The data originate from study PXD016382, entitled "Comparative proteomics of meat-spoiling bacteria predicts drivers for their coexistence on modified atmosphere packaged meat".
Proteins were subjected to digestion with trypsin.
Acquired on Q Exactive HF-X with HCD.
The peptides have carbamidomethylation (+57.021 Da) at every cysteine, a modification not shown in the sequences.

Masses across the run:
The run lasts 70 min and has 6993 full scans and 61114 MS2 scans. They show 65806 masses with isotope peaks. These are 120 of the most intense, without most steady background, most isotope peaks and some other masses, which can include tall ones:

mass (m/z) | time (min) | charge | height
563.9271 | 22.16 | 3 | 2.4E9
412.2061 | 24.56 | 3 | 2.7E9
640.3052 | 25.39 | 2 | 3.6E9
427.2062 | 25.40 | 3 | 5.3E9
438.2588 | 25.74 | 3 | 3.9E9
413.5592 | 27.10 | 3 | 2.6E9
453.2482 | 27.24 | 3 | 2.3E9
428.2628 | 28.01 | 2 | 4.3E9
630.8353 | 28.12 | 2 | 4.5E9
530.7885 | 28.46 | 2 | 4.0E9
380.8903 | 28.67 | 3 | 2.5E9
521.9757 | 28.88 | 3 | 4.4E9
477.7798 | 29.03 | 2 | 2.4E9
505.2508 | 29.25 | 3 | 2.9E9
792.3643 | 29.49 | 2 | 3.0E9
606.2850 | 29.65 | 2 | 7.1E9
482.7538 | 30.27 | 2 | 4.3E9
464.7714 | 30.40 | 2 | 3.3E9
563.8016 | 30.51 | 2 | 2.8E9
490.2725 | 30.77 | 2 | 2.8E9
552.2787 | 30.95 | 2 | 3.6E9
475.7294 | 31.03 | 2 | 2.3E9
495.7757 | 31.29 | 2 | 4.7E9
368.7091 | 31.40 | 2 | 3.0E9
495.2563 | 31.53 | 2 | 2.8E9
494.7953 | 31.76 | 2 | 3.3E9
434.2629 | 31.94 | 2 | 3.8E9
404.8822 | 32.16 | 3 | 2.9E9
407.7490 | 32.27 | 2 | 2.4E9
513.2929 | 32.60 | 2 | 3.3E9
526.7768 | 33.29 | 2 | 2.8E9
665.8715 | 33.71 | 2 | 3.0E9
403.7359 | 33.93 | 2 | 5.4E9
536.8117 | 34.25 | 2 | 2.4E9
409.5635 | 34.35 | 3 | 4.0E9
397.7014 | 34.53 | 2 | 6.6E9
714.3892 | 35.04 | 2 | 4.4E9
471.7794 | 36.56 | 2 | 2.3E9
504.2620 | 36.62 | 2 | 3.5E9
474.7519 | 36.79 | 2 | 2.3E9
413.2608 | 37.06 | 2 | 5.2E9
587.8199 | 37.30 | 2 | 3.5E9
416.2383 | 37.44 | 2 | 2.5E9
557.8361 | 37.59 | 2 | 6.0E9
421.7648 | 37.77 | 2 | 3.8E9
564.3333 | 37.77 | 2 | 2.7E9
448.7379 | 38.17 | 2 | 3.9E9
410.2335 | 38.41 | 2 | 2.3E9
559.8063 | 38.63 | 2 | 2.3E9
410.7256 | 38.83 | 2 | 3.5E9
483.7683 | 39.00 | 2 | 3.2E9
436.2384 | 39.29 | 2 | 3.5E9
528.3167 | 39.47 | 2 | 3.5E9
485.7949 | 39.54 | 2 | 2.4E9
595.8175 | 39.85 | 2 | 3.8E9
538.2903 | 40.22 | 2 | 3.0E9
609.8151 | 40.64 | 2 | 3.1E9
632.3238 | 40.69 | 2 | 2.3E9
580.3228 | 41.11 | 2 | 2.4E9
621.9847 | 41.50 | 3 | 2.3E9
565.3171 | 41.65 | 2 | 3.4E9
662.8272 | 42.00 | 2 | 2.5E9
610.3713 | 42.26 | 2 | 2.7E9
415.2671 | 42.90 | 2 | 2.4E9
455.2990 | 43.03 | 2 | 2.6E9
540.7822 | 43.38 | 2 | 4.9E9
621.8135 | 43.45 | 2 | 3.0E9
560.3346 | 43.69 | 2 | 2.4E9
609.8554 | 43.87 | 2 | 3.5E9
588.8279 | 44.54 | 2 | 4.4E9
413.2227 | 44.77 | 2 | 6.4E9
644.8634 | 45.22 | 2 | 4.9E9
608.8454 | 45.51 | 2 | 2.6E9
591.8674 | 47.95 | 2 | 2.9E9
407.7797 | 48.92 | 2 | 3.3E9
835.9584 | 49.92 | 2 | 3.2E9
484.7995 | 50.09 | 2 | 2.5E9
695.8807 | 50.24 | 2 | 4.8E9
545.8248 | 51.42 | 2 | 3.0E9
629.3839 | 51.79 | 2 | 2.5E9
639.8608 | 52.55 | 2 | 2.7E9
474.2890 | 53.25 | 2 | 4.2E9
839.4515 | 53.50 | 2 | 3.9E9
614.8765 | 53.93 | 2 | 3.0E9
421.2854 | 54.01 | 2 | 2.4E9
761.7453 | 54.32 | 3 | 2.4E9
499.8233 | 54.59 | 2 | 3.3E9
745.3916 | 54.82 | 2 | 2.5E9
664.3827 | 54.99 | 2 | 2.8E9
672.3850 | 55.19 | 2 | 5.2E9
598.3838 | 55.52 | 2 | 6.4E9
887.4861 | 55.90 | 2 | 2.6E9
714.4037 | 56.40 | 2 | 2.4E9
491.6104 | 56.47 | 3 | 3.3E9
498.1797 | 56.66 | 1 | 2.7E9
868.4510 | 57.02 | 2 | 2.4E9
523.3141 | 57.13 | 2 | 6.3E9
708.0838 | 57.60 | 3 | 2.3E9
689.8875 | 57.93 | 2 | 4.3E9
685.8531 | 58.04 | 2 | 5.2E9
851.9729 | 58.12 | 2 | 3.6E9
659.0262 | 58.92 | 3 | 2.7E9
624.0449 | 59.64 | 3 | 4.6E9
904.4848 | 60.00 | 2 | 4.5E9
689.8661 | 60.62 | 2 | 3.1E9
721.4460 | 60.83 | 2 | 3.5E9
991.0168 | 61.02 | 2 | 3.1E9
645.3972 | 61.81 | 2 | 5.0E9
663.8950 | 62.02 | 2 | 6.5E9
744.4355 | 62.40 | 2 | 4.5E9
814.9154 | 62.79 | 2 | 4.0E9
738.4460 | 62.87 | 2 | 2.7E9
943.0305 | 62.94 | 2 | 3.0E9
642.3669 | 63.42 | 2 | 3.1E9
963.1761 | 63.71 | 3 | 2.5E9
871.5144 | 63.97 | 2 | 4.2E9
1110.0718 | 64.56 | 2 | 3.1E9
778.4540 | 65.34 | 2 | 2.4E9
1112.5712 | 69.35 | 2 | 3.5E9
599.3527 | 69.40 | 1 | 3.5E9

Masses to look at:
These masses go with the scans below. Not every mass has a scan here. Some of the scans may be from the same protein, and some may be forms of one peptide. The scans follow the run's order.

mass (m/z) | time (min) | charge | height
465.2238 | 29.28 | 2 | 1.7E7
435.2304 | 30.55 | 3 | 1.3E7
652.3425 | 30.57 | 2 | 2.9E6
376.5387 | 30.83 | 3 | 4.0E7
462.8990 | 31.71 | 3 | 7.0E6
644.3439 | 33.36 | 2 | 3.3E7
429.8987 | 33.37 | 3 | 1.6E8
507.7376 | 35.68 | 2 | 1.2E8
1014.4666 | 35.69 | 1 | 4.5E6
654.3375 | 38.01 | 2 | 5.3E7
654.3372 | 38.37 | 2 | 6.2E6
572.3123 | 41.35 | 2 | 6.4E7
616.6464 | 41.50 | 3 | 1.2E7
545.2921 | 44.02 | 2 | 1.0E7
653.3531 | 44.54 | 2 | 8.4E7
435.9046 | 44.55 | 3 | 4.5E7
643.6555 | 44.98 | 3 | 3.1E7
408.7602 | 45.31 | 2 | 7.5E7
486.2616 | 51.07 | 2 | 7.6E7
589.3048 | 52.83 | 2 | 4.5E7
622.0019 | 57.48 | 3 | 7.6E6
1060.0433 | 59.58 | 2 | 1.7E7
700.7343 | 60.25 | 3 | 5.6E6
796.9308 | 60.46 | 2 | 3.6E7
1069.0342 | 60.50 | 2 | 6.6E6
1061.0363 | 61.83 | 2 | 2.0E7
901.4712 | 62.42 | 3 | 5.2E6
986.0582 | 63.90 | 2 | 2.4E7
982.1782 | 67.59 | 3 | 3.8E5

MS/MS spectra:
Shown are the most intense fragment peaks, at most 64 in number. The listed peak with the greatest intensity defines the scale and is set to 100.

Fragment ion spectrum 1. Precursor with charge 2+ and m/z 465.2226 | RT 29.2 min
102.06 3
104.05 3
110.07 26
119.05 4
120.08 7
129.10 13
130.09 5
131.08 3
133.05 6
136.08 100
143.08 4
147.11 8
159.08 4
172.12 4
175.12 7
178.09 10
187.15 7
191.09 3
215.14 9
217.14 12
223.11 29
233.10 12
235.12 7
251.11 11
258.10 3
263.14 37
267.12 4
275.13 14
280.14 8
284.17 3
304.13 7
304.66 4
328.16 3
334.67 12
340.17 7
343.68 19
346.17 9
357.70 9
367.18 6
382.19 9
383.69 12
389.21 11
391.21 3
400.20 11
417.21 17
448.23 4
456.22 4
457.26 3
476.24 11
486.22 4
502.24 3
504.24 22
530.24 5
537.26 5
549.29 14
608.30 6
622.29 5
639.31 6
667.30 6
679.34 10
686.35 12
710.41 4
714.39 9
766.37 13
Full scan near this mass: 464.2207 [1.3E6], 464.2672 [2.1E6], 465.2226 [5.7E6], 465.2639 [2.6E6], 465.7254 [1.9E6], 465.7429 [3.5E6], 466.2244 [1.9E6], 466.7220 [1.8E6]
Suggested sequence: YSAAHHPF [99%]
Protein: Aspartate--tRNA ligase (aspS, A0A7Z8CXB2)
Explained peaks: 110.07 is immonium H, 120.08 is immonium F, 131.08 is int. SA-CO, 136.08 is immonium Y, 143.08 is int. AA, 159.08 is int. SA, 223.11 is a2+, 233.10 is b2-H2O+, 235.12 is int. HP, 251.11 is b2+, 263.14 is y2+, 275.13 is int. HH, 280.14 is int. AAH, 304.13 is b3-H2O+, 304.66 is y5++, 340.17 is y6++, 346.17 is int. AHH, 367.18 is int. SAAH, 382.19 is y3-H2O+, 383.69 is y7++, 400.20 is y3+, 417.21 is int. AAHH, 456.22 is precursor-H2O++, 530.24 is b5+, 537.26 is y4+, 608.30 is y5+, 639.31 is a6+, 667.30 is b6+, 679.34 is y6+, 766.37 is y7+

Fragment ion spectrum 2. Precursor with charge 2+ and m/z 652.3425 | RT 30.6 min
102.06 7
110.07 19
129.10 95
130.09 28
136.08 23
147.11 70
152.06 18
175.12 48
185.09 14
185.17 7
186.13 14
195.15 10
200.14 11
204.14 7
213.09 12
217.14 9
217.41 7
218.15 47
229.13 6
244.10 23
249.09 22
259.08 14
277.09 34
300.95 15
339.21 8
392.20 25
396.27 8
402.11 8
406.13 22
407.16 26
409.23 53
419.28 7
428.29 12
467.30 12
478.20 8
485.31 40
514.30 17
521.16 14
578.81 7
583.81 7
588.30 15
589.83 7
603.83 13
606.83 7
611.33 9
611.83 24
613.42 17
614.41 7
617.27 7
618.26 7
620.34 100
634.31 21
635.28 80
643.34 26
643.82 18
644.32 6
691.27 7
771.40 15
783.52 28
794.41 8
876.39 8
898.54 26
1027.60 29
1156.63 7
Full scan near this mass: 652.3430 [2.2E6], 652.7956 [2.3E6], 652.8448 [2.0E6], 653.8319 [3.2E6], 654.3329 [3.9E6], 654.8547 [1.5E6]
Suggested sequence: M[+15.9949]EEDGLKGPIAK [99%]
Protein: Aspartate--tRNA ligase (aspS, A0A7Z8CXB2)
Explained peaks: 102.06 is immonium E, 129.10 is y1-H2O+, 130.09 is y1-NH3+, 147.11 is y1+, 200.14 is y2-H2O+, 213.09 is b2-CH4SO+, 218.15 is y2+, 249.09 is a2+, 259.08 is b2-H2O+, 277.09 is b2+, 339.21 is int. GPIA, 396.27 is int. LKGP, 406.13 is b3+, 428.29 is y4+, 485.31 is y5+, 514.30 is y10++, 521.16 is b4+, 578.81 is y11++, 613.42 is y6+, 620.34 is precursor-CH4SO++, 643.34 is precursor-H2O++, 643.82 is precursor-NH3++, 691.27 is b6+, 783.52 is y8+, 876.39 is b8+, 898.54 is y9+, 1027.60 is y10+, 1156.63 is y11+

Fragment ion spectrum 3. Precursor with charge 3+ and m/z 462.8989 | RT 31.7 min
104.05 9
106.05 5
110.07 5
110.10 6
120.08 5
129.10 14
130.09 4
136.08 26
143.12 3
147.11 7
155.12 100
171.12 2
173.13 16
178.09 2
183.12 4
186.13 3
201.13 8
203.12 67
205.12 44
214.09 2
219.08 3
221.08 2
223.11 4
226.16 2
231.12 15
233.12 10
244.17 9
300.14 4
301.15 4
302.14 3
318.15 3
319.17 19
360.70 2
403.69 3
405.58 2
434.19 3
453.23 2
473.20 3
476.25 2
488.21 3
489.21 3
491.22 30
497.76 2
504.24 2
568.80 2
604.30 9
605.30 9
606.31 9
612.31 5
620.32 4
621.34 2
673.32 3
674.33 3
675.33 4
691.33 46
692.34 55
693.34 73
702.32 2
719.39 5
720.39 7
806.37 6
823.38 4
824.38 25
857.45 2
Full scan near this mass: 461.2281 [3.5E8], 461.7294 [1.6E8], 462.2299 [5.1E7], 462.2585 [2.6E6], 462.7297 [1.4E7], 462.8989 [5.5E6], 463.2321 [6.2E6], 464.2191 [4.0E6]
Relative to scan 1, the neutral mass is about 457.24 Da heavier. Shifted by that mass, divided by the ion's charge: that scan's y2+ to 720.39 (y6+ here), y3+ to 857.45 (y7+ here), y6++ to 568.80 (y10++ here), y7++ to 612.31 (y11++ here).
Suggested sequence: YSAAHHPFTMPK [90%]
Protein: Aspartate--tRNA ligase (aspS, A0A7Z8CXB2)
Explained peaks: 104.05 is immonium M, 110.07 is immonium H, 120.08 is immonium F, 129.10 is y1-H2O+, 130.09 is y1-NH3+, 136.08 is immonium Y, 147.11 is y1+, 223.11 is a2+, 226.16 is y2-H2O+, 244.17 is y2+, 360.70 is y6++, 497.76 is y8++, 568.80 is y10++, 606.31 is y5-NH3+, 612.31 is y11++, 720.39 is y6+, 857.45 is y7+

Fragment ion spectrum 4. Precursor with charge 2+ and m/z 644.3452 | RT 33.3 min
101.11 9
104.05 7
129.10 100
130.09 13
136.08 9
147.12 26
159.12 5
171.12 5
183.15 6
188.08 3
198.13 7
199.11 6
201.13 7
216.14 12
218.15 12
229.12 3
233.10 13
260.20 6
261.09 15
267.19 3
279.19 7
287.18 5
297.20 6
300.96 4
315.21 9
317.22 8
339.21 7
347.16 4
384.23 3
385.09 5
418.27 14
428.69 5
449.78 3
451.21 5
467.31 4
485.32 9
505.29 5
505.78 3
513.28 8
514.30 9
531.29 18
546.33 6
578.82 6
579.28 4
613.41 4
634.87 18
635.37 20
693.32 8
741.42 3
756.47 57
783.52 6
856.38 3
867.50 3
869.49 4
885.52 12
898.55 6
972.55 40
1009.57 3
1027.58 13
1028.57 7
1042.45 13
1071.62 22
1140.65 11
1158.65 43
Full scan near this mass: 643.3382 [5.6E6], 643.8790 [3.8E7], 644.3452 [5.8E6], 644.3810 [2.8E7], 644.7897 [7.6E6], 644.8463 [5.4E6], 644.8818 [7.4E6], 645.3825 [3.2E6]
Relative to scan 2, the neutral mass is about 15.99 Da lighter. Recurring here: scan 2's y2+, y5+, y6+, y8+, y9+, y10+, y10++ and y11++. Moved by the same mass: scan 2's b2+ to 261.09.
Suggested sequence: MEEDGLKGPIAK [99%]
Protein: Aspartate--tRNA ligase (aspS, A0A7Z8CXB2)
Explained peaks: 101.11 is immonium K, 104.05 is immonium M, 129.10 is y1-H2O+, 130.09 is y1-NH3+, 147.12 is y1+, 201.13 is y2-NH3+, 218.15 is y2+, 233.10 is a2+, 261.09 is b2+, 339.21 is int. GPIA, 449.78 is y9++, 485.32 is y5+, 505.29 is y10-H2O++, 505.78 is y10-NH3++, 514.30 is y10++, 578.82 is y11++, 613.41 is y6+, 783.52 is y8+, 898.55 is y9+, 1009.57 is y10-H2O+, 1027.58 is y10+
Apparently also in the isolation window: KSVSEPLQTGLK, 2+, precursor 643.88. Ions: 216.14 is b2+, 260.20 is y2+, 315.21 is b3+, 317.22 is y3+, 418.27 is y4+, 531.29 is b5+, 546.33 is y5+, 756.47 is y7+, 869.49 is b8+, 885.52 is y8+, 972.55 is y9+, 1071.62 is y10+, 1140.65 is b11+, 1158.65 is y11+

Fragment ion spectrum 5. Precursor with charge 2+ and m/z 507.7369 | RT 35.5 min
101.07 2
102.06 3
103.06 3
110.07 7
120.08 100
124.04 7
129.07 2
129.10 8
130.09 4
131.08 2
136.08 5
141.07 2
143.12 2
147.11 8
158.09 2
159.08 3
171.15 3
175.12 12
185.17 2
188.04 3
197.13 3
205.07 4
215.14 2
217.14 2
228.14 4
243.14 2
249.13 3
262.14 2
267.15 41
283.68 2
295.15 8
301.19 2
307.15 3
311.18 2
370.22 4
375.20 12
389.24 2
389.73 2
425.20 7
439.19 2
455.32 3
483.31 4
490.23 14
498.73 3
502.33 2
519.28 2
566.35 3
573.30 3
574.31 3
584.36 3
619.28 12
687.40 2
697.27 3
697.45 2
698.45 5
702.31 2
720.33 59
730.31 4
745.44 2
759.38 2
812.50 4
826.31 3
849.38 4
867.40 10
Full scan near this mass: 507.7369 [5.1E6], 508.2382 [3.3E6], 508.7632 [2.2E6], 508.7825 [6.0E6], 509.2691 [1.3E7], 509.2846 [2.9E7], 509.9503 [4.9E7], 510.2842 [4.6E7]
Suggested sequence: FFTEDAER [99%]
Protein: Aspartate--tRNA ligase (aspS, A0A7Z8CXB2)
Explained peaks: 102.06 is immonium E, 120.08 is immonium F, 158.09 is y1-NH3+, 175.12 is y1+, 249.13 is int. FT, 267.15 is a2+, 295.15 is b2+, 375.20 is y3+, 425.20 is y7-H2O++, 490.23 is y4+, 498.73 is precursor-H2O++, 619.28 is y5+, 702.31 is y6-H2O+, 720.33 is y6+, 849.38 is y7-H2O+, 867.40 is y7+

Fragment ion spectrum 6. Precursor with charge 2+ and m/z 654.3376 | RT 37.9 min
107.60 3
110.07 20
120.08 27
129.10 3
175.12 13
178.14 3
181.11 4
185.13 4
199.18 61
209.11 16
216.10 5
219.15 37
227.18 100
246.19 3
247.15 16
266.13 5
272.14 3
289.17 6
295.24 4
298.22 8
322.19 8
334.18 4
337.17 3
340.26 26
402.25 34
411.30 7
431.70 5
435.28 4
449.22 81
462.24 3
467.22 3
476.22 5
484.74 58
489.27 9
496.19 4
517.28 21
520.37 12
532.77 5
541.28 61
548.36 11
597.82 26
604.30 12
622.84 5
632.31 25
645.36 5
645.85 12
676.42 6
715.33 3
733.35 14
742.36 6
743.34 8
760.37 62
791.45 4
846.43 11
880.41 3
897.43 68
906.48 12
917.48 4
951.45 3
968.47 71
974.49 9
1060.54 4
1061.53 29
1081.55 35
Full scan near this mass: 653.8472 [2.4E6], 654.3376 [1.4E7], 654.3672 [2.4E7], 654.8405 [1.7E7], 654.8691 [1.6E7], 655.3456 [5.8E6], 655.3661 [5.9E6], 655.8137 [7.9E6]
Suggested sequence: VFSGAIEN[+0.9840]GGEVK [95%]
Protein: Aspartate--tRNA ligase (aspS, A0A7Z8CXB2)
Explained peaks: 120.08 is immonium F, 129.10 is y1-H2O+, 219.15 is a2+, 246.19 is y2+, 247.15 is b2+, 334.18 is b3+, 462.24 is b5+, 489.27 is y5+, 604.30 is y6+, 715.33 is y7-H2O+, 733.35 is y7+, 846.43 is y8+, 917.48 is y9+, 974.49 is y10+, 1061.53 is y11+

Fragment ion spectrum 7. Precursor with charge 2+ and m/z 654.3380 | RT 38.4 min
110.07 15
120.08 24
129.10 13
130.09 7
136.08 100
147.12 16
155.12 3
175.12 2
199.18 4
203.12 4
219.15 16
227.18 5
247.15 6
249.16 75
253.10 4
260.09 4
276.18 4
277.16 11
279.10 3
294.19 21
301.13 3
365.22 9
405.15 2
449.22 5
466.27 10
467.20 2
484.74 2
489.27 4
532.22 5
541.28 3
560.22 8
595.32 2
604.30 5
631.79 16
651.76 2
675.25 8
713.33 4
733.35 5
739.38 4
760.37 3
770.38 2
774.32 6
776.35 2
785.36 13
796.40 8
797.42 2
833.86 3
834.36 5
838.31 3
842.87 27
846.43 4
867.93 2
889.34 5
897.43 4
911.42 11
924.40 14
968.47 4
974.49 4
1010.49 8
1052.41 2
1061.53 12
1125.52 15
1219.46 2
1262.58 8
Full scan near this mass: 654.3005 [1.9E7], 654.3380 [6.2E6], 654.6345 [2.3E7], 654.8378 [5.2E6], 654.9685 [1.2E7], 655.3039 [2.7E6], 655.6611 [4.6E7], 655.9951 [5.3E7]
The same precursor as scan 6 and at about the same time. Shared peaks include scan 6's b2+, y5+, y6+, y7+, y8+, y10+ and y11+.
Suggested sequence: VFSGAIEN[+0.9840]GGEVK [95%]
Protein: Aspartate--tRNA ligase (aspS, A0A7Z8CXB2)
Explained peaks: 120.08 is immonium F, 129.10 is y1-H2O+, 130.09 is y1-NH3+, 147.12 is y1+, 219.15 is a2+, 247.15 is b2+, 489.27 is y5+, 604.30 is y6+, 733.35 is y7+, 846.43 is y8+, 974.49 is y10+, 1061.53 is y11+

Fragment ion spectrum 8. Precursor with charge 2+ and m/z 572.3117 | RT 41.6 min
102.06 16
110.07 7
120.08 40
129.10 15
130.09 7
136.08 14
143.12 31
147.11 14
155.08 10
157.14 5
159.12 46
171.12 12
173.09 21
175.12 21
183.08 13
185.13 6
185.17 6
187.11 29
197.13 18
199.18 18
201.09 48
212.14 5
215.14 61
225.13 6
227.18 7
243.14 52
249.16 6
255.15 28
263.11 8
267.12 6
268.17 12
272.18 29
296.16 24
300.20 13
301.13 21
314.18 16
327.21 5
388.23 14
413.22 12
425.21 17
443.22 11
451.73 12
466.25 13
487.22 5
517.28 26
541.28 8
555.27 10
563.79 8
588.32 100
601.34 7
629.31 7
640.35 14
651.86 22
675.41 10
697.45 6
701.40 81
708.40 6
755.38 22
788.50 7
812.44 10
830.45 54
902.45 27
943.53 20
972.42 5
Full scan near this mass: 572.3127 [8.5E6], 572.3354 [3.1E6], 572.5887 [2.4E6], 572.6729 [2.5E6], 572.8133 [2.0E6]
Suggested sequence: EALEIAENVR [99%]
Protein: Aspartate--tRNA ligase (aspS, A0A7Z8CXB2)
Explained peaks: 102.06 is a1+, 157.14 is int. AL-CO, 173.09 is a2+, 175.12 is y1+, 183.08 is b2-H2O+, 185.13 is int. AL, 201.09 is b2+, 215.14 is int. LE-CO, 225.13 is int. LE-H2O, 243.14 is int. LE, 296.16 is b3-H2O+, 314.18 is b3+, 388.23 is y3+, 425.21 is b4-H2O+, 443.22 is b4+, 517.28 is y4+, 588.32 is y5+, 701.40 is y6+, 812.44 is y7-H2O+, 830.45 is y7+, 943.53 is y8+

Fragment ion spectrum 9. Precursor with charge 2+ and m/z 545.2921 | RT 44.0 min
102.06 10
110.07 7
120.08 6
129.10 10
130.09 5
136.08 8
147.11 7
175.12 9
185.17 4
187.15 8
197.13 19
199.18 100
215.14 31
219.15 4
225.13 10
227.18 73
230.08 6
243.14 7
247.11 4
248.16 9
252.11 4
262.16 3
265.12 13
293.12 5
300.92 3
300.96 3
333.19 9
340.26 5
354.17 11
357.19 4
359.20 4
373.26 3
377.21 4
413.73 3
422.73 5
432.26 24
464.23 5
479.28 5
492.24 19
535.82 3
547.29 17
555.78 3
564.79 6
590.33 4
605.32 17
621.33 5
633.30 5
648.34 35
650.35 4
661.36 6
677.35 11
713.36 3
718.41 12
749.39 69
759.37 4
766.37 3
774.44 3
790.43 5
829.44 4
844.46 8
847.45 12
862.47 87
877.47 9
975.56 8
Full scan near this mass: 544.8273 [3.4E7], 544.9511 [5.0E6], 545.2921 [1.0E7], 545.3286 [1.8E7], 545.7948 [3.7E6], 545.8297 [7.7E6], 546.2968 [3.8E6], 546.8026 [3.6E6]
Suggested sequence: ELELIDETK [90%]
Protein: Aspartate--tRNA ligase (aspS, A0A7Z8CXB2)
Explained peaks: 102.06 is a1+, 129.10 is y1-H2O+, 130.09 is y1-NH3+, 147.11 is y1+, 215.14 is a2+, 225.13 is b2-H2O+, 243.14 is b2+, 248.16 is y2+, 354.17 is b3-H2O+, 359.20 is y3-H2O+, 377.21 is y3+, 492.24 is y4+, 605.32 is y5+, 718.41 is y6+, 829.44 is y7-H2O+, 847.45 is y7+
Apparently also in the isolation window: LLLTTDVASR, 2+, precursor 544.83. Ions: 175.12 is y1+, 227.18 is b2+, 262.16 is y2+, 333.19 is y3+, 340.26 is b3+, 432.26 is y4+, 547.29 is y5+, 648.34 is y6+, 749.39 is y7+, 862.47 is y8+, 975.56 is y9+

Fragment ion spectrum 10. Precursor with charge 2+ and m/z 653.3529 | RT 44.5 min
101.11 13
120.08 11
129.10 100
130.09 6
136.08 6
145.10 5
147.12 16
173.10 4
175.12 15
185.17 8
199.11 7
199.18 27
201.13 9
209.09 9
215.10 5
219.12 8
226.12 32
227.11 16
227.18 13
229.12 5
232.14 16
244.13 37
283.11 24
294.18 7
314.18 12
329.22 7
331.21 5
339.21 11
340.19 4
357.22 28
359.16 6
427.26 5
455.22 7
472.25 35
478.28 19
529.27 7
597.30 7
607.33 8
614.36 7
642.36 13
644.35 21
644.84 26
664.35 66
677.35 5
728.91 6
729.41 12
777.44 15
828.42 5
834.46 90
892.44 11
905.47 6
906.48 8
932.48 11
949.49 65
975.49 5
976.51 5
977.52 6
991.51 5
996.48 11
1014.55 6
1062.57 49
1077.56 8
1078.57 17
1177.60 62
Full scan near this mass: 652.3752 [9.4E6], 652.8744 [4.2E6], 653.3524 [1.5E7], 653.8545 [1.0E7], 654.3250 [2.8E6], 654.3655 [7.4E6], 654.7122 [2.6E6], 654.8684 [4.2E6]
Suggested sequence: KDIDGLGEFVGR [99%]
Protein: Aspartate--tRNA ligase (aspS, A0A7Z8CXB2)
Explained peaks: 101.11 is a1+, 120.08 is immonium F, 175.12 is y1+, 201.13 is int. DI-CO, 226.12 is b2-H2O+, 227.11 is b2-NH3+, 229.12 is int. DI, 232.14 is y2+, 244.13 is b2+, 329.22 is a3+, 339.21 is b3-H2O+, 340.19 is b3-NH3+, 357.22 is b3+, 455.22 is b4-NH3+, 472.25 is b4+, 478.28 is y4+, 529.27 is b5+, 607.33 is y5+, 614.36 is a6+, 642.36 is b6+, 644.35 is precursor-H2O++, 644.84 is precursor-NH3++, 664.35 is y6+, 777.44 is y7+, 828.42 is b8+, 834.46 is y8+, 949.49 is y9+, 975.49 is b9+, 1062.57 is y10+, 1177.60 is y11+

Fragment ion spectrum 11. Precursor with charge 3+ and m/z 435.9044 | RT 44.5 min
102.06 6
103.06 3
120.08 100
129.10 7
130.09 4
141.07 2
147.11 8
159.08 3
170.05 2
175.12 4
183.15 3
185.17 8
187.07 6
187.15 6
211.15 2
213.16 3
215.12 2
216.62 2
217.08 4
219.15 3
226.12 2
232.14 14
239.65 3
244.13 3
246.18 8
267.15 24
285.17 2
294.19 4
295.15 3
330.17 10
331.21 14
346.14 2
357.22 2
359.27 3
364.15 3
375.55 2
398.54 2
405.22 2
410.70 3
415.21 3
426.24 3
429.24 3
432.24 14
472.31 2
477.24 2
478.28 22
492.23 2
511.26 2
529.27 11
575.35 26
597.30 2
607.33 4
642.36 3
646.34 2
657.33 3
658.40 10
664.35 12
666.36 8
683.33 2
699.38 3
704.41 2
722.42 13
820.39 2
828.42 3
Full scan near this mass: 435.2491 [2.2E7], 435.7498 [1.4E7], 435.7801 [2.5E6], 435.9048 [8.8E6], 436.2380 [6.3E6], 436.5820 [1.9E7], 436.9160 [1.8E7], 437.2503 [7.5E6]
The same neutral mass as scan 10, at another charge and at about the same time. Shared peaks include scan 10's b5+, b6+, b8+, y1+, y2+, y4+, y5+ and y6+.
Suggested sequence: KDIDGLGEFVGR [99%]
Protein: Aspartate--tRNA ligase (aspS, A0A7Z8CXB2)
Explained peaks: 102.06 is immonium E, 120.08 is immonium F, 159.08 is int. GE-CO, 175.12 is y1+, 187.07 is int. GE, 215.12 is y2-NH3+, 226.12 is b2-H2O+, 232.14 is y2+, 239.65 is y4++, 244.13 is b2+, 331.21 is y3+, 357.22 is b3+, 478.28 is y4+, 511.26 is b5-H2O+, 529.27 is b5+, 607.33 is y5+, 642.36 is b6+, 646.34 is y6-H2O+, 664.35 is y6+, 699.38 is b7+, 828.42 is b8+

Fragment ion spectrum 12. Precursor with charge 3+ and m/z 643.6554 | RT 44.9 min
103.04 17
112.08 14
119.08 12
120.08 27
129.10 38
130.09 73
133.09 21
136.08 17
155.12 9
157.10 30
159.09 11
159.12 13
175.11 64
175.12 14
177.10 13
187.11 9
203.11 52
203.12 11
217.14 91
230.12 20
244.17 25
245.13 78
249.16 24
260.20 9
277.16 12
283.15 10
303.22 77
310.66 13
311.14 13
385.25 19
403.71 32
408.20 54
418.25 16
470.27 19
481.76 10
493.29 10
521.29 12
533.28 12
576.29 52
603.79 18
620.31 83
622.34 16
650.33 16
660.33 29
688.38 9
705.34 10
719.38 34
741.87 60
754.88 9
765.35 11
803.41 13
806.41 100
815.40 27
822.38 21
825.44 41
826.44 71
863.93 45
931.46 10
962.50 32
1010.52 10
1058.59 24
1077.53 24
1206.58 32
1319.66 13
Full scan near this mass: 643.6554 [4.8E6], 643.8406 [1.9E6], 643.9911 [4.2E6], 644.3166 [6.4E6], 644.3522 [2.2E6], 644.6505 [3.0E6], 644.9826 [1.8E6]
Suggested sequence: TTPFYIEDGVSVSDDKR [99%]
Protein: Aspartate--tRNA ligase (aspS, A0A7Z8CXB2)
Explained peaks: 120.08 is immonium F, 129.10 is int. GV-CO, 136.08 is immonium Y, 157.10 is int. GV, 159.12 is int. VS-CO, 175.11 is a2+, 175.12 is y1+, 187.11 is int. VS, 203.11 is b2+, 217.14 is int. PF-CO, 245.13 is int. PF, 249.16 is int. YI-CO, 277.16 is int. YI, 283.15 is int. FY-CO, 303.22 is y2+, 310.66 is y5++, 311.14 is int. FY, 403.71 is y7++, 408.20 is int. PFY, 418.25 is y3+, 481.76 is y9++, 533.28 is y4+, 576.29 is y15+++, 603.79 is y11++, 620.31 is y5+, 650.33 is int. PFYIE, 660.33 is y12++, 719.38 is y6+, 741.87 is y13++, 765.35 is int. PFYIED, 806.41 is y7+, 815.40 is y14++, 863.93 is y15++, 962.50 is y9+, 1077.53 is y10+, 1206.58 is y11+, 1319.66 is y12+

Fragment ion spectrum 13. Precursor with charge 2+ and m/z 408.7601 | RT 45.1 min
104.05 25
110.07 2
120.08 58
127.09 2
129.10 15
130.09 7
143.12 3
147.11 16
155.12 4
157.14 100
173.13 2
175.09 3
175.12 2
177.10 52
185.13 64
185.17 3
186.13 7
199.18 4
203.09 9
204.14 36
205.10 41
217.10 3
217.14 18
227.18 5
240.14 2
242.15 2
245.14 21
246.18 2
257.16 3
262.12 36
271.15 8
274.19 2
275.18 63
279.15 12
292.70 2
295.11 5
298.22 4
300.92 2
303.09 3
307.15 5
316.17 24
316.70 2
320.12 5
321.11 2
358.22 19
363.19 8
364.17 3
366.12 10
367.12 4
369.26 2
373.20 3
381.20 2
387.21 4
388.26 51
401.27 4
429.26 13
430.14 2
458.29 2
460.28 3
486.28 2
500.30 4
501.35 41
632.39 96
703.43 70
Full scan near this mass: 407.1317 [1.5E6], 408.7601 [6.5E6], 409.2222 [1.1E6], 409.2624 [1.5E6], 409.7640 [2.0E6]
Suggested sequence: LAMLLAGK [99%]
Protein: Aspartate--tRNA ligase (aspS, A0A7Z8CXB2)
Explained peaks: 104.05 is immonium M, 129.10 is y1-H2O+, 130.09 is y1-NH3+, 147.11 is y1+, 157.14 is a2+, 175.09 is int. AM-CO, 185.13 is b2+, 186.13 is y2-H2O+, 199.18 is int. LL-CO, 203.09 is int. AM, 204.14 is y2+, 217.14 is int. ML-CO, 227.18 is int. LL, 242.15 is int. LAG, 245.14 is int. ML, 257.16 is y3-H2O+, 275.18 is y3+, 298.22 is int. LLA, 316.17 is b3+, 316.70 is y6++, 358.22 is int. MLL, 388.26 is y4+, 401.27 is a4+, 429.26 is b4+, 501.35 is y5+, 632.39 is y6+, 703.43 is y7+

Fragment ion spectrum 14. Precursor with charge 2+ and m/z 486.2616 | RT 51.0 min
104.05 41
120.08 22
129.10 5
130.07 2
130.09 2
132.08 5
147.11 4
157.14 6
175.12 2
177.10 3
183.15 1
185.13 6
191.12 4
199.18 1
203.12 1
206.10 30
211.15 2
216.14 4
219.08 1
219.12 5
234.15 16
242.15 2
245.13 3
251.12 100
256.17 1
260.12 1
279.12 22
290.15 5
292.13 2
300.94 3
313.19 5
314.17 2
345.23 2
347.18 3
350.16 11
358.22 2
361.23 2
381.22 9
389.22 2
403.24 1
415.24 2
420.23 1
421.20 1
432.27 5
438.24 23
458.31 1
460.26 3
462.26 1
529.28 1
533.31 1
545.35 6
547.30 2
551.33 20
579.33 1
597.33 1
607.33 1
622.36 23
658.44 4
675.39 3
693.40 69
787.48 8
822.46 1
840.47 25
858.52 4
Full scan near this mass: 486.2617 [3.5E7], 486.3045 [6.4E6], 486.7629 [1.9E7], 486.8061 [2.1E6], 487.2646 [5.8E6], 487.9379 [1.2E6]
Suggested sequence: MFAALGFSK [99%]
Protein: Aspartate--tRNA ligase (aspS, A0A7Z8CXB2)
Explained peaks: 104.05 is immonium M, 120.08 is immonium F, 129.10 is y1-H2O+, 130.09 is y1-NH3+, 147.11 is y1+, 191.12 is int. FA-CO, 216.14 is y2-H2O+, 219.12 is int. FA, 234.15 is y2+, 242.15 is int. ALG, 251.12 is a2+, 256.17 is int. AAL, 279.12 is b2+, 290.15 is int. FAA, 292.13 is int. GFS, 313.19 is int. AALG, 350.16 is b3+, 381.22 is y3+, 389.22 is int. ALGF, 403.24 is int. FAAL, 420.23 is y4-H2O+, 421.20 is b4+, 438.24 is y4+, 533.31 is y5-H2O+, 551.33 is y5+, 622.36 is y6+, 675.39 is y7-H2O+, 693.40 is y7+, 822.46 is y8-H2O+, 840.47 is y8+
Apparently also in the isolation window: LAELSLGLR, 2+, precursor 486.30. Ions: 175.12 is y1+, 185.13 is b2+, 314.17 is b3+, 345.23 is y3+, 458.31 is y4+, 545.35 is y5+, 787.48 is y7+, 858.52 is y8+

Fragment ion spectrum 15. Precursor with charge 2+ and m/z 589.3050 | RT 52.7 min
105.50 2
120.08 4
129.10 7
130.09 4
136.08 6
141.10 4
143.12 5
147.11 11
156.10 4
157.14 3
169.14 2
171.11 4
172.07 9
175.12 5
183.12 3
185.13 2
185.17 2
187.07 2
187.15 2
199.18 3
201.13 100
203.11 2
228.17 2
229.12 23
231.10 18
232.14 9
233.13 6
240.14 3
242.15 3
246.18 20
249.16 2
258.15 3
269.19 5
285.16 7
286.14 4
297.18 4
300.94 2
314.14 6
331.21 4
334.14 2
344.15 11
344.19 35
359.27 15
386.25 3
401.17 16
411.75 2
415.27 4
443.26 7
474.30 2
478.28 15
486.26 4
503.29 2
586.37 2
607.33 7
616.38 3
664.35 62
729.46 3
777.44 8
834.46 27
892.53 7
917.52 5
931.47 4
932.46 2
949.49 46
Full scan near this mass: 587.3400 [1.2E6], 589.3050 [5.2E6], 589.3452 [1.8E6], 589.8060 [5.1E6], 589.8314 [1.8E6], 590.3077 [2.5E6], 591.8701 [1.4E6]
Relative to scan 10, the neutral mass is about 128.10 Da lighter. Shared peaks include that scan's y1+, y2+, y4+, y5+, y6+, y7+, y8+ and y9+. Shifted by that mass: that scan's b3+ to 229.12 (b2+ here), b4+ to 344.15 (b3+ here), b5+ to 401.17 (b4+ here).
Suggested sequence: DIDGLGEFVGR [99%]
Protein: Aspartate--tRNA ligase (aspS, A0A7Z8CXB2)
Explained peaks: 120.08 is immonium F, 143.12 is int. GL-CO, 171.11 is int. GL, 175.12 is y1+, 187.07 is int. GE, 201.13 is a2+, 229.12 is b2+, 232.14 is y2+, 331.21 is y3+, 334.14 is int. GEF, 344.15 is b3+, 401.17 is b4+, 478.28 is y4+, 607.33 is y5+, 664.35 is y6+, 777.44 is y7+, 834.46 is y8+, 931.47 is y9-H2O+, 932.46 is y9-NH3+, 949.49 is y9+
Apparently also in the isolation window: NGIYIIDLQK, 2+, precursor 588.84. Ions: 147.11 is y1+, 172.07 is b2+, 285.16 is b3+, 503.29 is y4+, 616.38 is y5+, 729.46 is y6+, 892.53 is y7+

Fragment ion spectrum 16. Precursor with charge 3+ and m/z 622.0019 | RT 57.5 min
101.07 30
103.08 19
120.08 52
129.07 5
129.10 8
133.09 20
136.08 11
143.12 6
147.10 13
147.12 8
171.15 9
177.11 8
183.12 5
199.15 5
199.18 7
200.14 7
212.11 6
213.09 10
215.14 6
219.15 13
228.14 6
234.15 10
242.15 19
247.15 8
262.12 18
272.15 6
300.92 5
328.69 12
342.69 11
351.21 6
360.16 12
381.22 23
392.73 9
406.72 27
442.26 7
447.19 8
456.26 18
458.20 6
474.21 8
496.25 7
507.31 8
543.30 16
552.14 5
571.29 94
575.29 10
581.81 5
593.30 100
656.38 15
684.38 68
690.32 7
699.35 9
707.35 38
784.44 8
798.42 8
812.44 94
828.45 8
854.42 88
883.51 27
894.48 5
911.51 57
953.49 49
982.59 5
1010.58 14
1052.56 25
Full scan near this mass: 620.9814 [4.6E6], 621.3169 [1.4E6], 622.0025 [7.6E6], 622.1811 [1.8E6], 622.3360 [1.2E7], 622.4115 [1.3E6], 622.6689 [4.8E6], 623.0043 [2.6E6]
Suggested sequence: DREGIIQVVFNPDFSK [99%]
Protein: Aspartate--tRNA ligase (aspS, A0A7Z8CXB2)
Explained peaks: 101.07 is immonium Q, 120.08 is immonium F, 129.10 is y1-H2O+, 147.12 is y1+, 171.15 is int. VV-CO, 199.15 is int. VV, 200.14 is int. QV-CO, 212.11 is int. NP, 213.09 is int. PD, 219.15 is int. VF-CO, 228.14 is int. QV, 234.15 is y2+, 242.15 is int. IQ, 247.15 is int. VF, 262.12 is int. FN, 342.69 is b6++, 360.16 is int. PDF, 381.22 is y3+, 406.72 is b7++, 447.19 is int. PDFS, 456.26 is b8++, 458.20 is b4+, 474.21 is int. FNPD, 496.25 is y4+, 543.30 is a5+, 571.29 is b5+, 575.29 is y5-H2O+, 581.81 is y10-H2O++, 593.30 is y5+, 656.38 is a6+, 684.38 is b6+, 690.32 is y6-NH3+, 707.35 is y6+, 784.44 is a7+, 812.44 is b7+, 854.42 is y7+, 883.51 is a8+, 894.48 is b8-NH3+, 911.51 is b8+, 953.49 is y8+, 1010.58 is b9+, 1052.56 is y9+

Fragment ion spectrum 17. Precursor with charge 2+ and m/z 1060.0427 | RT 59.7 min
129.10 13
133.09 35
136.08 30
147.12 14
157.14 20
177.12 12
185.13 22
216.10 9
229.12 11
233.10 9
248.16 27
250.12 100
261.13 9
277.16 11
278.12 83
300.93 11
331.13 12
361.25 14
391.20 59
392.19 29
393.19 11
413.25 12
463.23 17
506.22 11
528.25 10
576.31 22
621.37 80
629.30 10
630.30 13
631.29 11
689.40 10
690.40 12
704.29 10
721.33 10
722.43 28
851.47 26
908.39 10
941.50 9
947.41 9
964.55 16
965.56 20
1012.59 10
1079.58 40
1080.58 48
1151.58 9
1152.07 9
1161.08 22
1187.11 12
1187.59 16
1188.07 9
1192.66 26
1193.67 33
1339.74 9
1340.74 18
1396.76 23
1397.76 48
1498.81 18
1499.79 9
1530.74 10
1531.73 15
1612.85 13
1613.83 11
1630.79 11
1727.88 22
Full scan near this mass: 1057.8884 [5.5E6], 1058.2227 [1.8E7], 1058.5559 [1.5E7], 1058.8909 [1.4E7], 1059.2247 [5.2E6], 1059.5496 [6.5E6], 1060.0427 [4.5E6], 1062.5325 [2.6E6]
Suggested sequence: NYLDNTGFIDIETPYLTK isolated at M+2 [95%]; NYLDN[+0.9840]TGFIDIETPYLTK isolated at M+1 [5%]
Deamidation and a 13C precursor both add about 1 Da.
Protein: Aspartate--tRNA ligase (aspS, A0A7Z8CXB2)
Explained peaks, taking the likeliest candidate: 129.10 is y1-H2O+, 136.08 is immonium Y, 147.12 is y1+, 216.10 is int. NT, 229.12 is int. LD, 248.16 is y2+, 250.12 is a2+, 261.13 is int. PY, 277.16 is int. YL, 278.12 is b2+, 331.13 is int. DNT, 361.25 is y3+, 391.20 is b3+, 621.37 is y5+, 721.33 is b6+, 851.47 is y7+, 908.39 is b8-NH3+, 964.55 is y8+, 965.56 is y8+ iso1, 1079.58 is y9+, 1080.58 is y9+ iso1, 1192.66 is y10+, 1193.67 is y10+ iso1, 1339.74 is y11+, 1340.74 is y11+ iso1, 1396.76 is y12+, 1397.76 is y12+ iso1

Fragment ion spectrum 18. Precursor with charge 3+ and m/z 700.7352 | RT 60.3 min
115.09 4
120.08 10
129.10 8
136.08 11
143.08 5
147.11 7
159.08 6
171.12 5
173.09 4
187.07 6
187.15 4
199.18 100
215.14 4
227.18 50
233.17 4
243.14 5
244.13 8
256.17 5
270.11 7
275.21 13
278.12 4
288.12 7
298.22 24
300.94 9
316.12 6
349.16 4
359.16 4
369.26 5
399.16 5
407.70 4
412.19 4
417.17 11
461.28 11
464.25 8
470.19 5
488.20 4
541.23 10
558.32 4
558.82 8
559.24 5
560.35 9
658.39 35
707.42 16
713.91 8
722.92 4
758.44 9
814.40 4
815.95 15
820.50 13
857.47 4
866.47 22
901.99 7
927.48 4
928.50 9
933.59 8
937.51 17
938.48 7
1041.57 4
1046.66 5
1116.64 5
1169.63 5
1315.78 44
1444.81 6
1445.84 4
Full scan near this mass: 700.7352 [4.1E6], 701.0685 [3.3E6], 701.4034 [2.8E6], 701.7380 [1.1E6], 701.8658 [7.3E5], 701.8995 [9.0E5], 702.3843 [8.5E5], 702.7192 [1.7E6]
Suggested sequence: LIAATN[+0.9840]AEPGDLLLFVADKK [99%]
Protein: Aspartate--tRNA ligase (aspS, A0A7Z8CXB2)
Explained peaks: 115.09 is int. AA-CO, 120.08 is immonium F, 129.10 is y1-H2O+, 143.08 is int. AA, 147.11 is y1+, 159.08 is int. N[+0.9840]A-CO, 171.12 is int. VA, 173.09 is int. AT, 187.07 is int. N[+0.9840]A, 199.18 is a2+, 227.18 is b2+, 244.13 is int. DK, 256.17 is int. IAA, 270.11 is int. PGD, 275.21 is y2+, 288.12 is int. ATN[+0.9840], 298.22 is b3+, 316.12 is int. N[+0.9840]AE, 359.16 is int. AATN[+0.9840], 369.26 is b4+, 399.16 is int. EPGD, 417.17 is int. TN[+0.9840]AE, 461.28 is y4+, 560.35 is y5+, 658.39 is y12++, 707.42 is y6+, 713.91 is y13-H2O++, 722.92 is y13++, 758.44 is y14++, 815.95 is y15++, 820.50 is y7+, 857.47 is y16-H2O++, 866.47 is y16++, 901.99 is y17++, 928.50 is y18-H2O++, 933.59 is y8+, 937.51 is y18++, 1046.66 is y9+, 1315.78 is y12+, 1444.81 is y13+

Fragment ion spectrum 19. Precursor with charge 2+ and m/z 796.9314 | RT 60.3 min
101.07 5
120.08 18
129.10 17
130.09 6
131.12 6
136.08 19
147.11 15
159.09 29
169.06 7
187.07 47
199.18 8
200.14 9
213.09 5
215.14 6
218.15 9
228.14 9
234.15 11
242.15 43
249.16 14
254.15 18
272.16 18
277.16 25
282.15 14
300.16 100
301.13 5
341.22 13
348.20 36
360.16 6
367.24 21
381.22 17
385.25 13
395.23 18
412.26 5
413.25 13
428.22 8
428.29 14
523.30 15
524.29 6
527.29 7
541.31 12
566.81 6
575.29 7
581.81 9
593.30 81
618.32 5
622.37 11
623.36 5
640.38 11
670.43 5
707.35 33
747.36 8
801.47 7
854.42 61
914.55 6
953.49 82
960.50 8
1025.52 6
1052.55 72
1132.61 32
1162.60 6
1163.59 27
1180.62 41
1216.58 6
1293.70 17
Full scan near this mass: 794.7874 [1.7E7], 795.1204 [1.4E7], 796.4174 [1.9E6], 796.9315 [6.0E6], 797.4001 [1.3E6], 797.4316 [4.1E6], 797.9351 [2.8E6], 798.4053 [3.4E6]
Relative to scan 16, the neutral mass is about 271.14 Da lighter. The peaks in common include scan 16's y1+, y2+, y3+, y5+, y6+, y7+, y8+ and y9+. Shifted by that mass: scan 16's b4+ to 187.07 (b2+ here), b5+ to 300.16 (b3+ here), b6+ to 413.25 (b4+ here), b7+ to 541.31 (b5+ here), b8+ to 640.38 (b6+ here).
Suggested sequence: EGIIQVVFNPDFSK [99%]
Protein: Aspartate--tRNA ligase (aspS, A0A7Z8CXB2)
Explained peaks: 101.07 is immonium Q, 120.08 is immonium F, 129.10 is y1-H2O+, 130.09 is y1-NH3+, 147.11 is y1+, 169.06 is b2-H2O+, 187.07 is b2+, 200.14 is int. QV-CO, 213.09 is int. PD, 228.14 is int. QV, 234.15 is y2+, 242.15 is int. IQ, 272.16 is a3+, 282.15 is b3-H2O+, 300.16 is b3+, 341.22 is int. IQV, 360.16 is int. PDF, 381.22 is y3+, 385.25 is a4+, 395.23 is b4-H2O+, 412.26 is int. GIIQ, 413.25 is b4+, 523.30 is b5-H2O+, 541.31 is b5+, 575.29 is y5-H2O+, 581.81 is y10-H2O++, 593.30 is y5+, 622.37 is b6-H2O+, 640.38 is b6+, 707.35 is y6+, 854.42 is y7+, 953.49 is y8+, 1052.55 is y9+, 1162.60 is y10-H2O+, 1163.59 is y10-NH3+, 1180.62 is y10+, 1293.70 is y11+

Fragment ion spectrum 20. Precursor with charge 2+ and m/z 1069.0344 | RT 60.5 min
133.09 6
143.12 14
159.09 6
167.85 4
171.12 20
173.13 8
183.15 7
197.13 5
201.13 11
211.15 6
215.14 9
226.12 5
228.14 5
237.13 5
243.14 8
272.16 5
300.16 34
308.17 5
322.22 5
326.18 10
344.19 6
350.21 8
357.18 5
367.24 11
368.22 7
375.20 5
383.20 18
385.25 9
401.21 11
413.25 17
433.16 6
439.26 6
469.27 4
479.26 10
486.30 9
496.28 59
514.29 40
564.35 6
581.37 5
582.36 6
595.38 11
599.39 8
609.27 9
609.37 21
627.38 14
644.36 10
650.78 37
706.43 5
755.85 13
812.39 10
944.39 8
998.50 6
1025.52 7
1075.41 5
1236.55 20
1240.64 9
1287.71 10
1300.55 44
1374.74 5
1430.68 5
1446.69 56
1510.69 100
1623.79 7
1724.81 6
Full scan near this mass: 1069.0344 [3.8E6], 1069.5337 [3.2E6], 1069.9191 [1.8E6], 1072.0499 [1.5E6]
Suggested sequence: GIEITLPLPQMGYDEAM[+15.9949]SR [98%]
Protein: Aspartate--tRNA ligase (aspS, A0A7Z8CXB2)
Explained peaks: 143.12 is a2+, 171.12 is b2+, 183.15 is int. LP-CO, 197.13 is int. IT-H2O, 211.15 is int. LP, 215.14 is int. IT, 226.12 is int. PQ, 243.14 is int. IE, 272.16 is a3+, 300.16 is b3+, 326.18 is int. EIT-H2O, 344.19 is int. EIT, 385.25 is a4+, 413.25 is b4+, 486.30 is a5+, 496.28 is b5-H2O+, 514.29 is b5+, 599.39 is a6+, 609.27 is y5+, 609.37 is b6-H2O+, 627.38 is b6+, 650.78 is y11++, 706.43 is b7-H2O+, 755.85 is y13++, 812.39 is y14++, 944.39 is y8+, 1236.55 is y11-CH4SO+, 1300.55 is y11+, 1446.69 is y13-CH4SO+, 1510.69 is y13+, 1724.81 is y15+

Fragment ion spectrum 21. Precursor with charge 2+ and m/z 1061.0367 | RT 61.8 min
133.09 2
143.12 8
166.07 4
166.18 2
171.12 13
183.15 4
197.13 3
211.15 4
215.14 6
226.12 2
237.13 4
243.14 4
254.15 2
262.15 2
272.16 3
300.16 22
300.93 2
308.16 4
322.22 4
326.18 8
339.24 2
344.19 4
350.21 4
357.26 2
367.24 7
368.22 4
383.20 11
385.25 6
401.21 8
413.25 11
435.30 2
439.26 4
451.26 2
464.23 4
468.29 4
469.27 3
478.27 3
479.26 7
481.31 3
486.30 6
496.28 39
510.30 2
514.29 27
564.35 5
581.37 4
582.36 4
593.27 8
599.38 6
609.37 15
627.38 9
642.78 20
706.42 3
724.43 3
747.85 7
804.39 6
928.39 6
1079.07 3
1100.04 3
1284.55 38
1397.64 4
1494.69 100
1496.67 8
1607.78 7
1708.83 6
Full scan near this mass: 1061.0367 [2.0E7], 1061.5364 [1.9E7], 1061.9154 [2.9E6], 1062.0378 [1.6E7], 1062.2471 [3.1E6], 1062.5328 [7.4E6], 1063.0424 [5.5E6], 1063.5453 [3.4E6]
Relative to scan 20, this peptide measures about 16.00 Da lighter. Recurring here: that scan's b2+, b3+, b4+, b5+ and b6+. Shifted by that mass, divided by the ion's charge: that scan's y5+ to 593.27, y8+ to 928.39, y11+ to 1284.55, y11++ to 642.78, y13+ to 1494.69.
Suggested sequence: GIEITLPLPQMGYDEAMSR [99%]
Protein: Aspartate--tRNA ligase (aspS, A0A7Z8CXB2)
Explained peaks: 143.12 is a2+, 171.12 is b2+, 183.15 is int. LP-CO, 197.13 is int. IT-H2O, 211.15 is int. LP, 215.14 is int. IT, 226.12 is int. PQ, 243.14 is int. IE, 262.15 is y2+, 272.16 is a3+, 300.16 is b3+, 326.18 is int. EIT-H2O, 344.19 is int. EIT, 385.25 is a4+, 413.25 is b4+, 464.23 is y4+, 486.30 is a5+, 496.28 is b5-H2O+, 514.29 is b5+, 593.27 is y5+, 599.38 is a6+, 609.37 is b6-H2O+, 627.38 is b6+, 642.78 is y11++, 706.42 is b7-H2O+, 724.43 is b7+, 747.85 is y13++, 804.39 is y14++, 928.39 is y8+, 1284.55 is y11+, 1397.64 is y12+, 1494.69 is y13+, 1607.78 is y14+, 1708.83 is y15+

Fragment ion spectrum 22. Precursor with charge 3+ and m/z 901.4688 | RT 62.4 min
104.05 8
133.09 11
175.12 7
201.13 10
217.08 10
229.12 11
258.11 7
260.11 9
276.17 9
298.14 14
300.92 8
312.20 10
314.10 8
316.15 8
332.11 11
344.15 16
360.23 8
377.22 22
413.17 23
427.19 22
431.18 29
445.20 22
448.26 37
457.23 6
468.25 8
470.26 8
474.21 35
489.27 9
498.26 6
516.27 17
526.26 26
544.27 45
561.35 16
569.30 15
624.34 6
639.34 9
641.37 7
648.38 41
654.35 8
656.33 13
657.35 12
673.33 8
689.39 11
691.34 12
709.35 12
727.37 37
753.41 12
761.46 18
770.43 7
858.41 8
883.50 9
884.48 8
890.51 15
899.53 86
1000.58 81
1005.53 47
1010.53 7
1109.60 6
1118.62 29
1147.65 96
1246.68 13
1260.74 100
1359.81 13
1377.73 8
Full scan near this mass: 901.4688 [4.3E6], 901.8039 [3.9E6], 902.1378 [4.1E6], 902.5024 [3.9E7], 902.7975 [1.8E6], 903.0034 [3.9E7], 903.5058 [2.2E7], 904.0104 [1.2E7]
Suggested sequence: AADPLTSAPSVVSEMQLDELSIATTR [99%]
Protein: Aspartate--tRNA ligase (aspS, A0A7Z8CXB2)
Explained peaks: 104.05 is immonium M, 175.12 is y1+, 258.11 is b3+, 276.17 is y2+, 298.14 is int. VSE-H2O, 312.20 is int. PLT, 316.15 is int. VSE, 377.22 is y3+, 445.20 is int. DELS, 448.26 is y4+, 468.25 is b5+, 470.26 is int. PLTSA, 561.35 is y5+, 569.30 is b6+, 648.38 is y6+, 656.33 is b7+, 709.35 is b8-H2O+, 727.37 is b8+, 761.46 is y7+, 890.51 is y8+, 1005.53 is y9+, 1010.53 is b11+, 1109.60 is b12+, 1118.62 is y10+, 1246.68 is y11+, 1377.73 is y12+

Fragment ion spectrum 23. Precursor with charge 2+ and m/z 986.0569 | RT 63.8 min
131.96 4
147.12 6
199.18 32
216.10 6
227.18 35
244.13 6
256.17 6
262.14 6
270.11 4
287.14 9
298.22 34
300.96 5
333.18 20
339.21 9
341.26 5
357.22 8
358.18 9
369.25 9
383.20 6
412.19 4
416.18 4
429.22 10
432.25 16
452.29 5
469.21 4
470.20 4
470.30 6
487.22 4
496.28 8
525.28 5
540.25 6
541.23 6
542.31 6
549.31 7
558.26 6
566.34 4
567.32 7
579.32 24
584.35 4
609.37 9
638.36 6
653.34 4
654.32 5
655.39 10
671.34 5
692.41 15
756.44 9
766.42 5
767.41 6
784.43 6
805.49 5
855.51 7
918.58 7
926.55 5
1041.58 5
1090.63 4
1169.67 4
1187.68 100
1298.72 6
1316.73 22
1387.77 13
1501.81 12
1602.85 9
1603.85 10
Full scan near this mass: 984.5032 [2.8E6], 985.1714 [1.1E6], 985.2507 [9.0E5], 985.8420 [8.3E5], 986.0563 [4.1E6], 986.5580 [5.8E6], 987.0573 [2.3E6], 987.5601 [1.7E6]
Relative to scan 18, this peptide measures about 129.08 Da lighter. Shared peaks include that scan's b2+, b3+, b4+ and y1+.
Suggested sequence: LIAATNAEPGDLLLFVADK [99%]
Protein: Aspartate--tRNA ligase (aspS, A0A7Z8CXB2)
Explained peaks: 147.12 is y1+, 199.18 is a2+, 216.10 is int. TN, 227.18 is b2+, 244.13 is y2-H2O+, 256.17 is int. IAA, 262.14 is y2+, 270.11 is int. PGD, 287.14 is int. ATN, 298.22 is b3+, 333.18 is y3+, 341.26 is a4+, 357.22 is int. IAAT, 358.18 is int. AATN, 369.25 is b4+, 383.20 is int. PGDL, 412.19 is int. NAEP, 416.18 is int. TNAE, 432.25 is y4+, 452.29 is b5-H2O+, 470.30 is b5+, 496.28 is int. PGDLL, 566.34 is b6-H2O+, 567.32 is b6-NH3+, 579.32 is y5+, 584.35 is b6+, 609.37 is int. PGDLLL, 638.36 is b7-NH3+, 655.39 is b7+, 692.41 is y6+, 756.44 is a8+, 766.42 is b8-H2O+, 767.41 is b8-NH3+, 784.43 is b8+, 805.49 is y7+, 918.58 is y8+, 1090.63 is y10+, 1169.67 is y11-H2O+, 1187.68 is y11+, 1298.72 is y12-H2O+, 1316.73 is y12+, 1387.77 is y13+, 1501.81 is y14+, 1602.85 is y15+, 1603.85 is y15+ iso1

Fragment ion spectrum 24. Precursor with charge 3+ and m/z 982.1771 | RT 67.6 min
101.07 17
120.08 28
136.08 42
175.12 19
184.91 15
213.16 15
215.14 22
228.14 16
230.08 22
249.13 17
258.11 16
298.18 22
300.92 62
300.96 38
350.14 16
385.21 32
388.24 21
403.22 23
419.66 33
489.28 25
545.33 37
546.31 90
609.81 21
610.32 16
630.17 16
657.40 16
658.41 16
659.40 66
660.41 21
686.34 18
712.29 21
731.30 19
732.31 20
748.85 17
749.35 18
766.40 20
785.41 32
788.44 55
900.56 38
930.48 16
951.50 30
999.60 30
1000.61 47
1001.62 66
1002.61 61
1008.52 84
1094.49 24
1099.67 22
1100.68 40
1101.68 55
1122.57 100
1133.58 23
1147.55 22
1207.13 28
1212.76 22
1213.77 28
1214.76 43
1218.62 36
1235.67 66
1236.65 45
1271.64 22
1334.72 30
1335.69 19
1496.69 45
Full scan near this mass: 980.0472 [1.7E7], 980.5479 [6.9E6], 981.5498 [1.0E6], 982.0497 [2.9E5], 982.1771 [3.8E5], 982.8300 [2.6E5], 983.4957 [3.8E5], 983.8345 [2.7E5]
Suggested sequence: LTTSPGEVYAQAYDIVLNGYELGGGSLR isolated at M+1 [98%]
Protein: Aspartate--tRNA ligase (aspS, A0A7Z8CXB2)
Explained peaks: 101.07 is immonium Q, 136.08 is immonium Y, 175.12 is y1+, 215.14 is b2+, 228.14 is int. LGG, 298.18 is b3-H2O+, 350.14 is int. AYD, 385.21 is b4-H2O+, 403.22 is b4+, 489.28 is y5+, 546.31 is y6+, 609.81 is y12-NH3++, 659.40 is y7+, 686.34 is b7+, 785.41 is b8+, 788.44 is y8+, 930.48 is b9-H2O+, 951.50 is y9+, 1008.52 is y10+, 1122.57 is y11+, 1147.55 is b11+, 1218.62 is b12+, 1235.67 is y12+, 1334.72 is y13+, 1496.69 is b14+

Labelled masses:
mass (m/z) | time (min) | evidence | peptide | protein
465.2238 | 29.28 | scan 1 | YSAAHHPF | aspS
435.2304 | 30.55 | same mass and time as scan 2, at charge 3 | M[+15.9949]EEDGLKGPIAK | aspS
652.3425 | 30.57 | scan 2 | M[+15.9949]EEDGLKGPIAK | aspS
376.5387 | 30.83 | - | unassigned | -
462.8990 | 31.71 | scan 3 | YSAAHHPFTMPK | aspS
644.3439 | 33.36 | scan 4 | MEEDGLKGPIAK | aspS
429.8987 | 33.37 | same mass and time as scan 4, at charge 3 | MEEDGLKGPIAK | aspS
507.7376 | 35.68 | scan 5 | FFTEDAER | aspS
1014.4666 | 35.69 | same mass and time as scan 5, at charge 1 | FFTEDAER | aspS
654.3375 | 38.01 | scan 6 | VFSGAIEN[+0.9840]GGEVK | aspS
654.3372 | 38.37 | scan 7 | VFSGAIEN[+0.9840]GGEVK | aspS
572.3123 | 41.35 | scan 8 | EALEIAENVR | aspS
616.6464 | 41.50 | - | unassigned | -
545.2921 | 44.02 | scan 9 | ELELIDETK | aspS
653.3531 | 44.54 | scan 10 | KDIDGLGEFVGR | aspS
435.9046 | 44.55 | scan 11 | KDIDGLGEFVGR | aspS
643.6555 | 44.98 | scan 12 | TTPFYIEDGVSVSDDKR | aspS
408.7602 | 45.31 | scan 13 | LAMLLAGK | aspS
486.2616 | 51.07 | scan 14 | MFAALGFSK | aspS
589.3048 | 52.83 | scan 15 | DIDGLGEFVGR | aspS
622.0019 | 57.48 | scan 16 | DREGIIQVVFNPDFSK | aspS
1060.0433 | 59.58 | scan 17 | NYLDNTGFIDIETPYLTK isolated at M+2 | aspS
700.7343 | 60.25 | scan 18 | LIAATN[+0.9840]AEPGDLLLFVADKK | aspS
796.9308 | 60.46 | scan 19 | EGIIQVVFNPDFSK | aspS
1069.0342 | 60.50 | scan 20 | GIEITLPLPQMGYDEAM[+15.9949]SR | aspS
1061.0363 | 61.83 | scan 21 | GIEITLPLPQMGYDEAMSR | aspS
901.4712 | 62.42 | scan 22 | AADPLTSAPSVVSEMQLDELSIATTR | aspS
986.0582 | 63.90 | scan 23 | LIAATNAEPGDLLLFVADK | aspS
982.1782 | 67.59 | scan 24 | LTTSPGEVYAQAYDIVLNGYELGGGSLR isolated at M+1 | aspS

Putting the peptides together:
- Scans 1, 2, 3, 4, 5, 6, 7, 8, 9, 10, 11, 12, 13, 14, 15, 16, 17, 18, 19, 20, 21, 22, 23 and 24: 20 peptides of Aspartate--tRNA ligase (aspS, A0A7Z8CXB2). These scans cover residues 42-67, 110-126, 155-172, 266-284, 312-324, 338-349, 360-399, 416-424, 445-456, 463-490, 500-508, 539-546 and 561-586 of its 595 residues.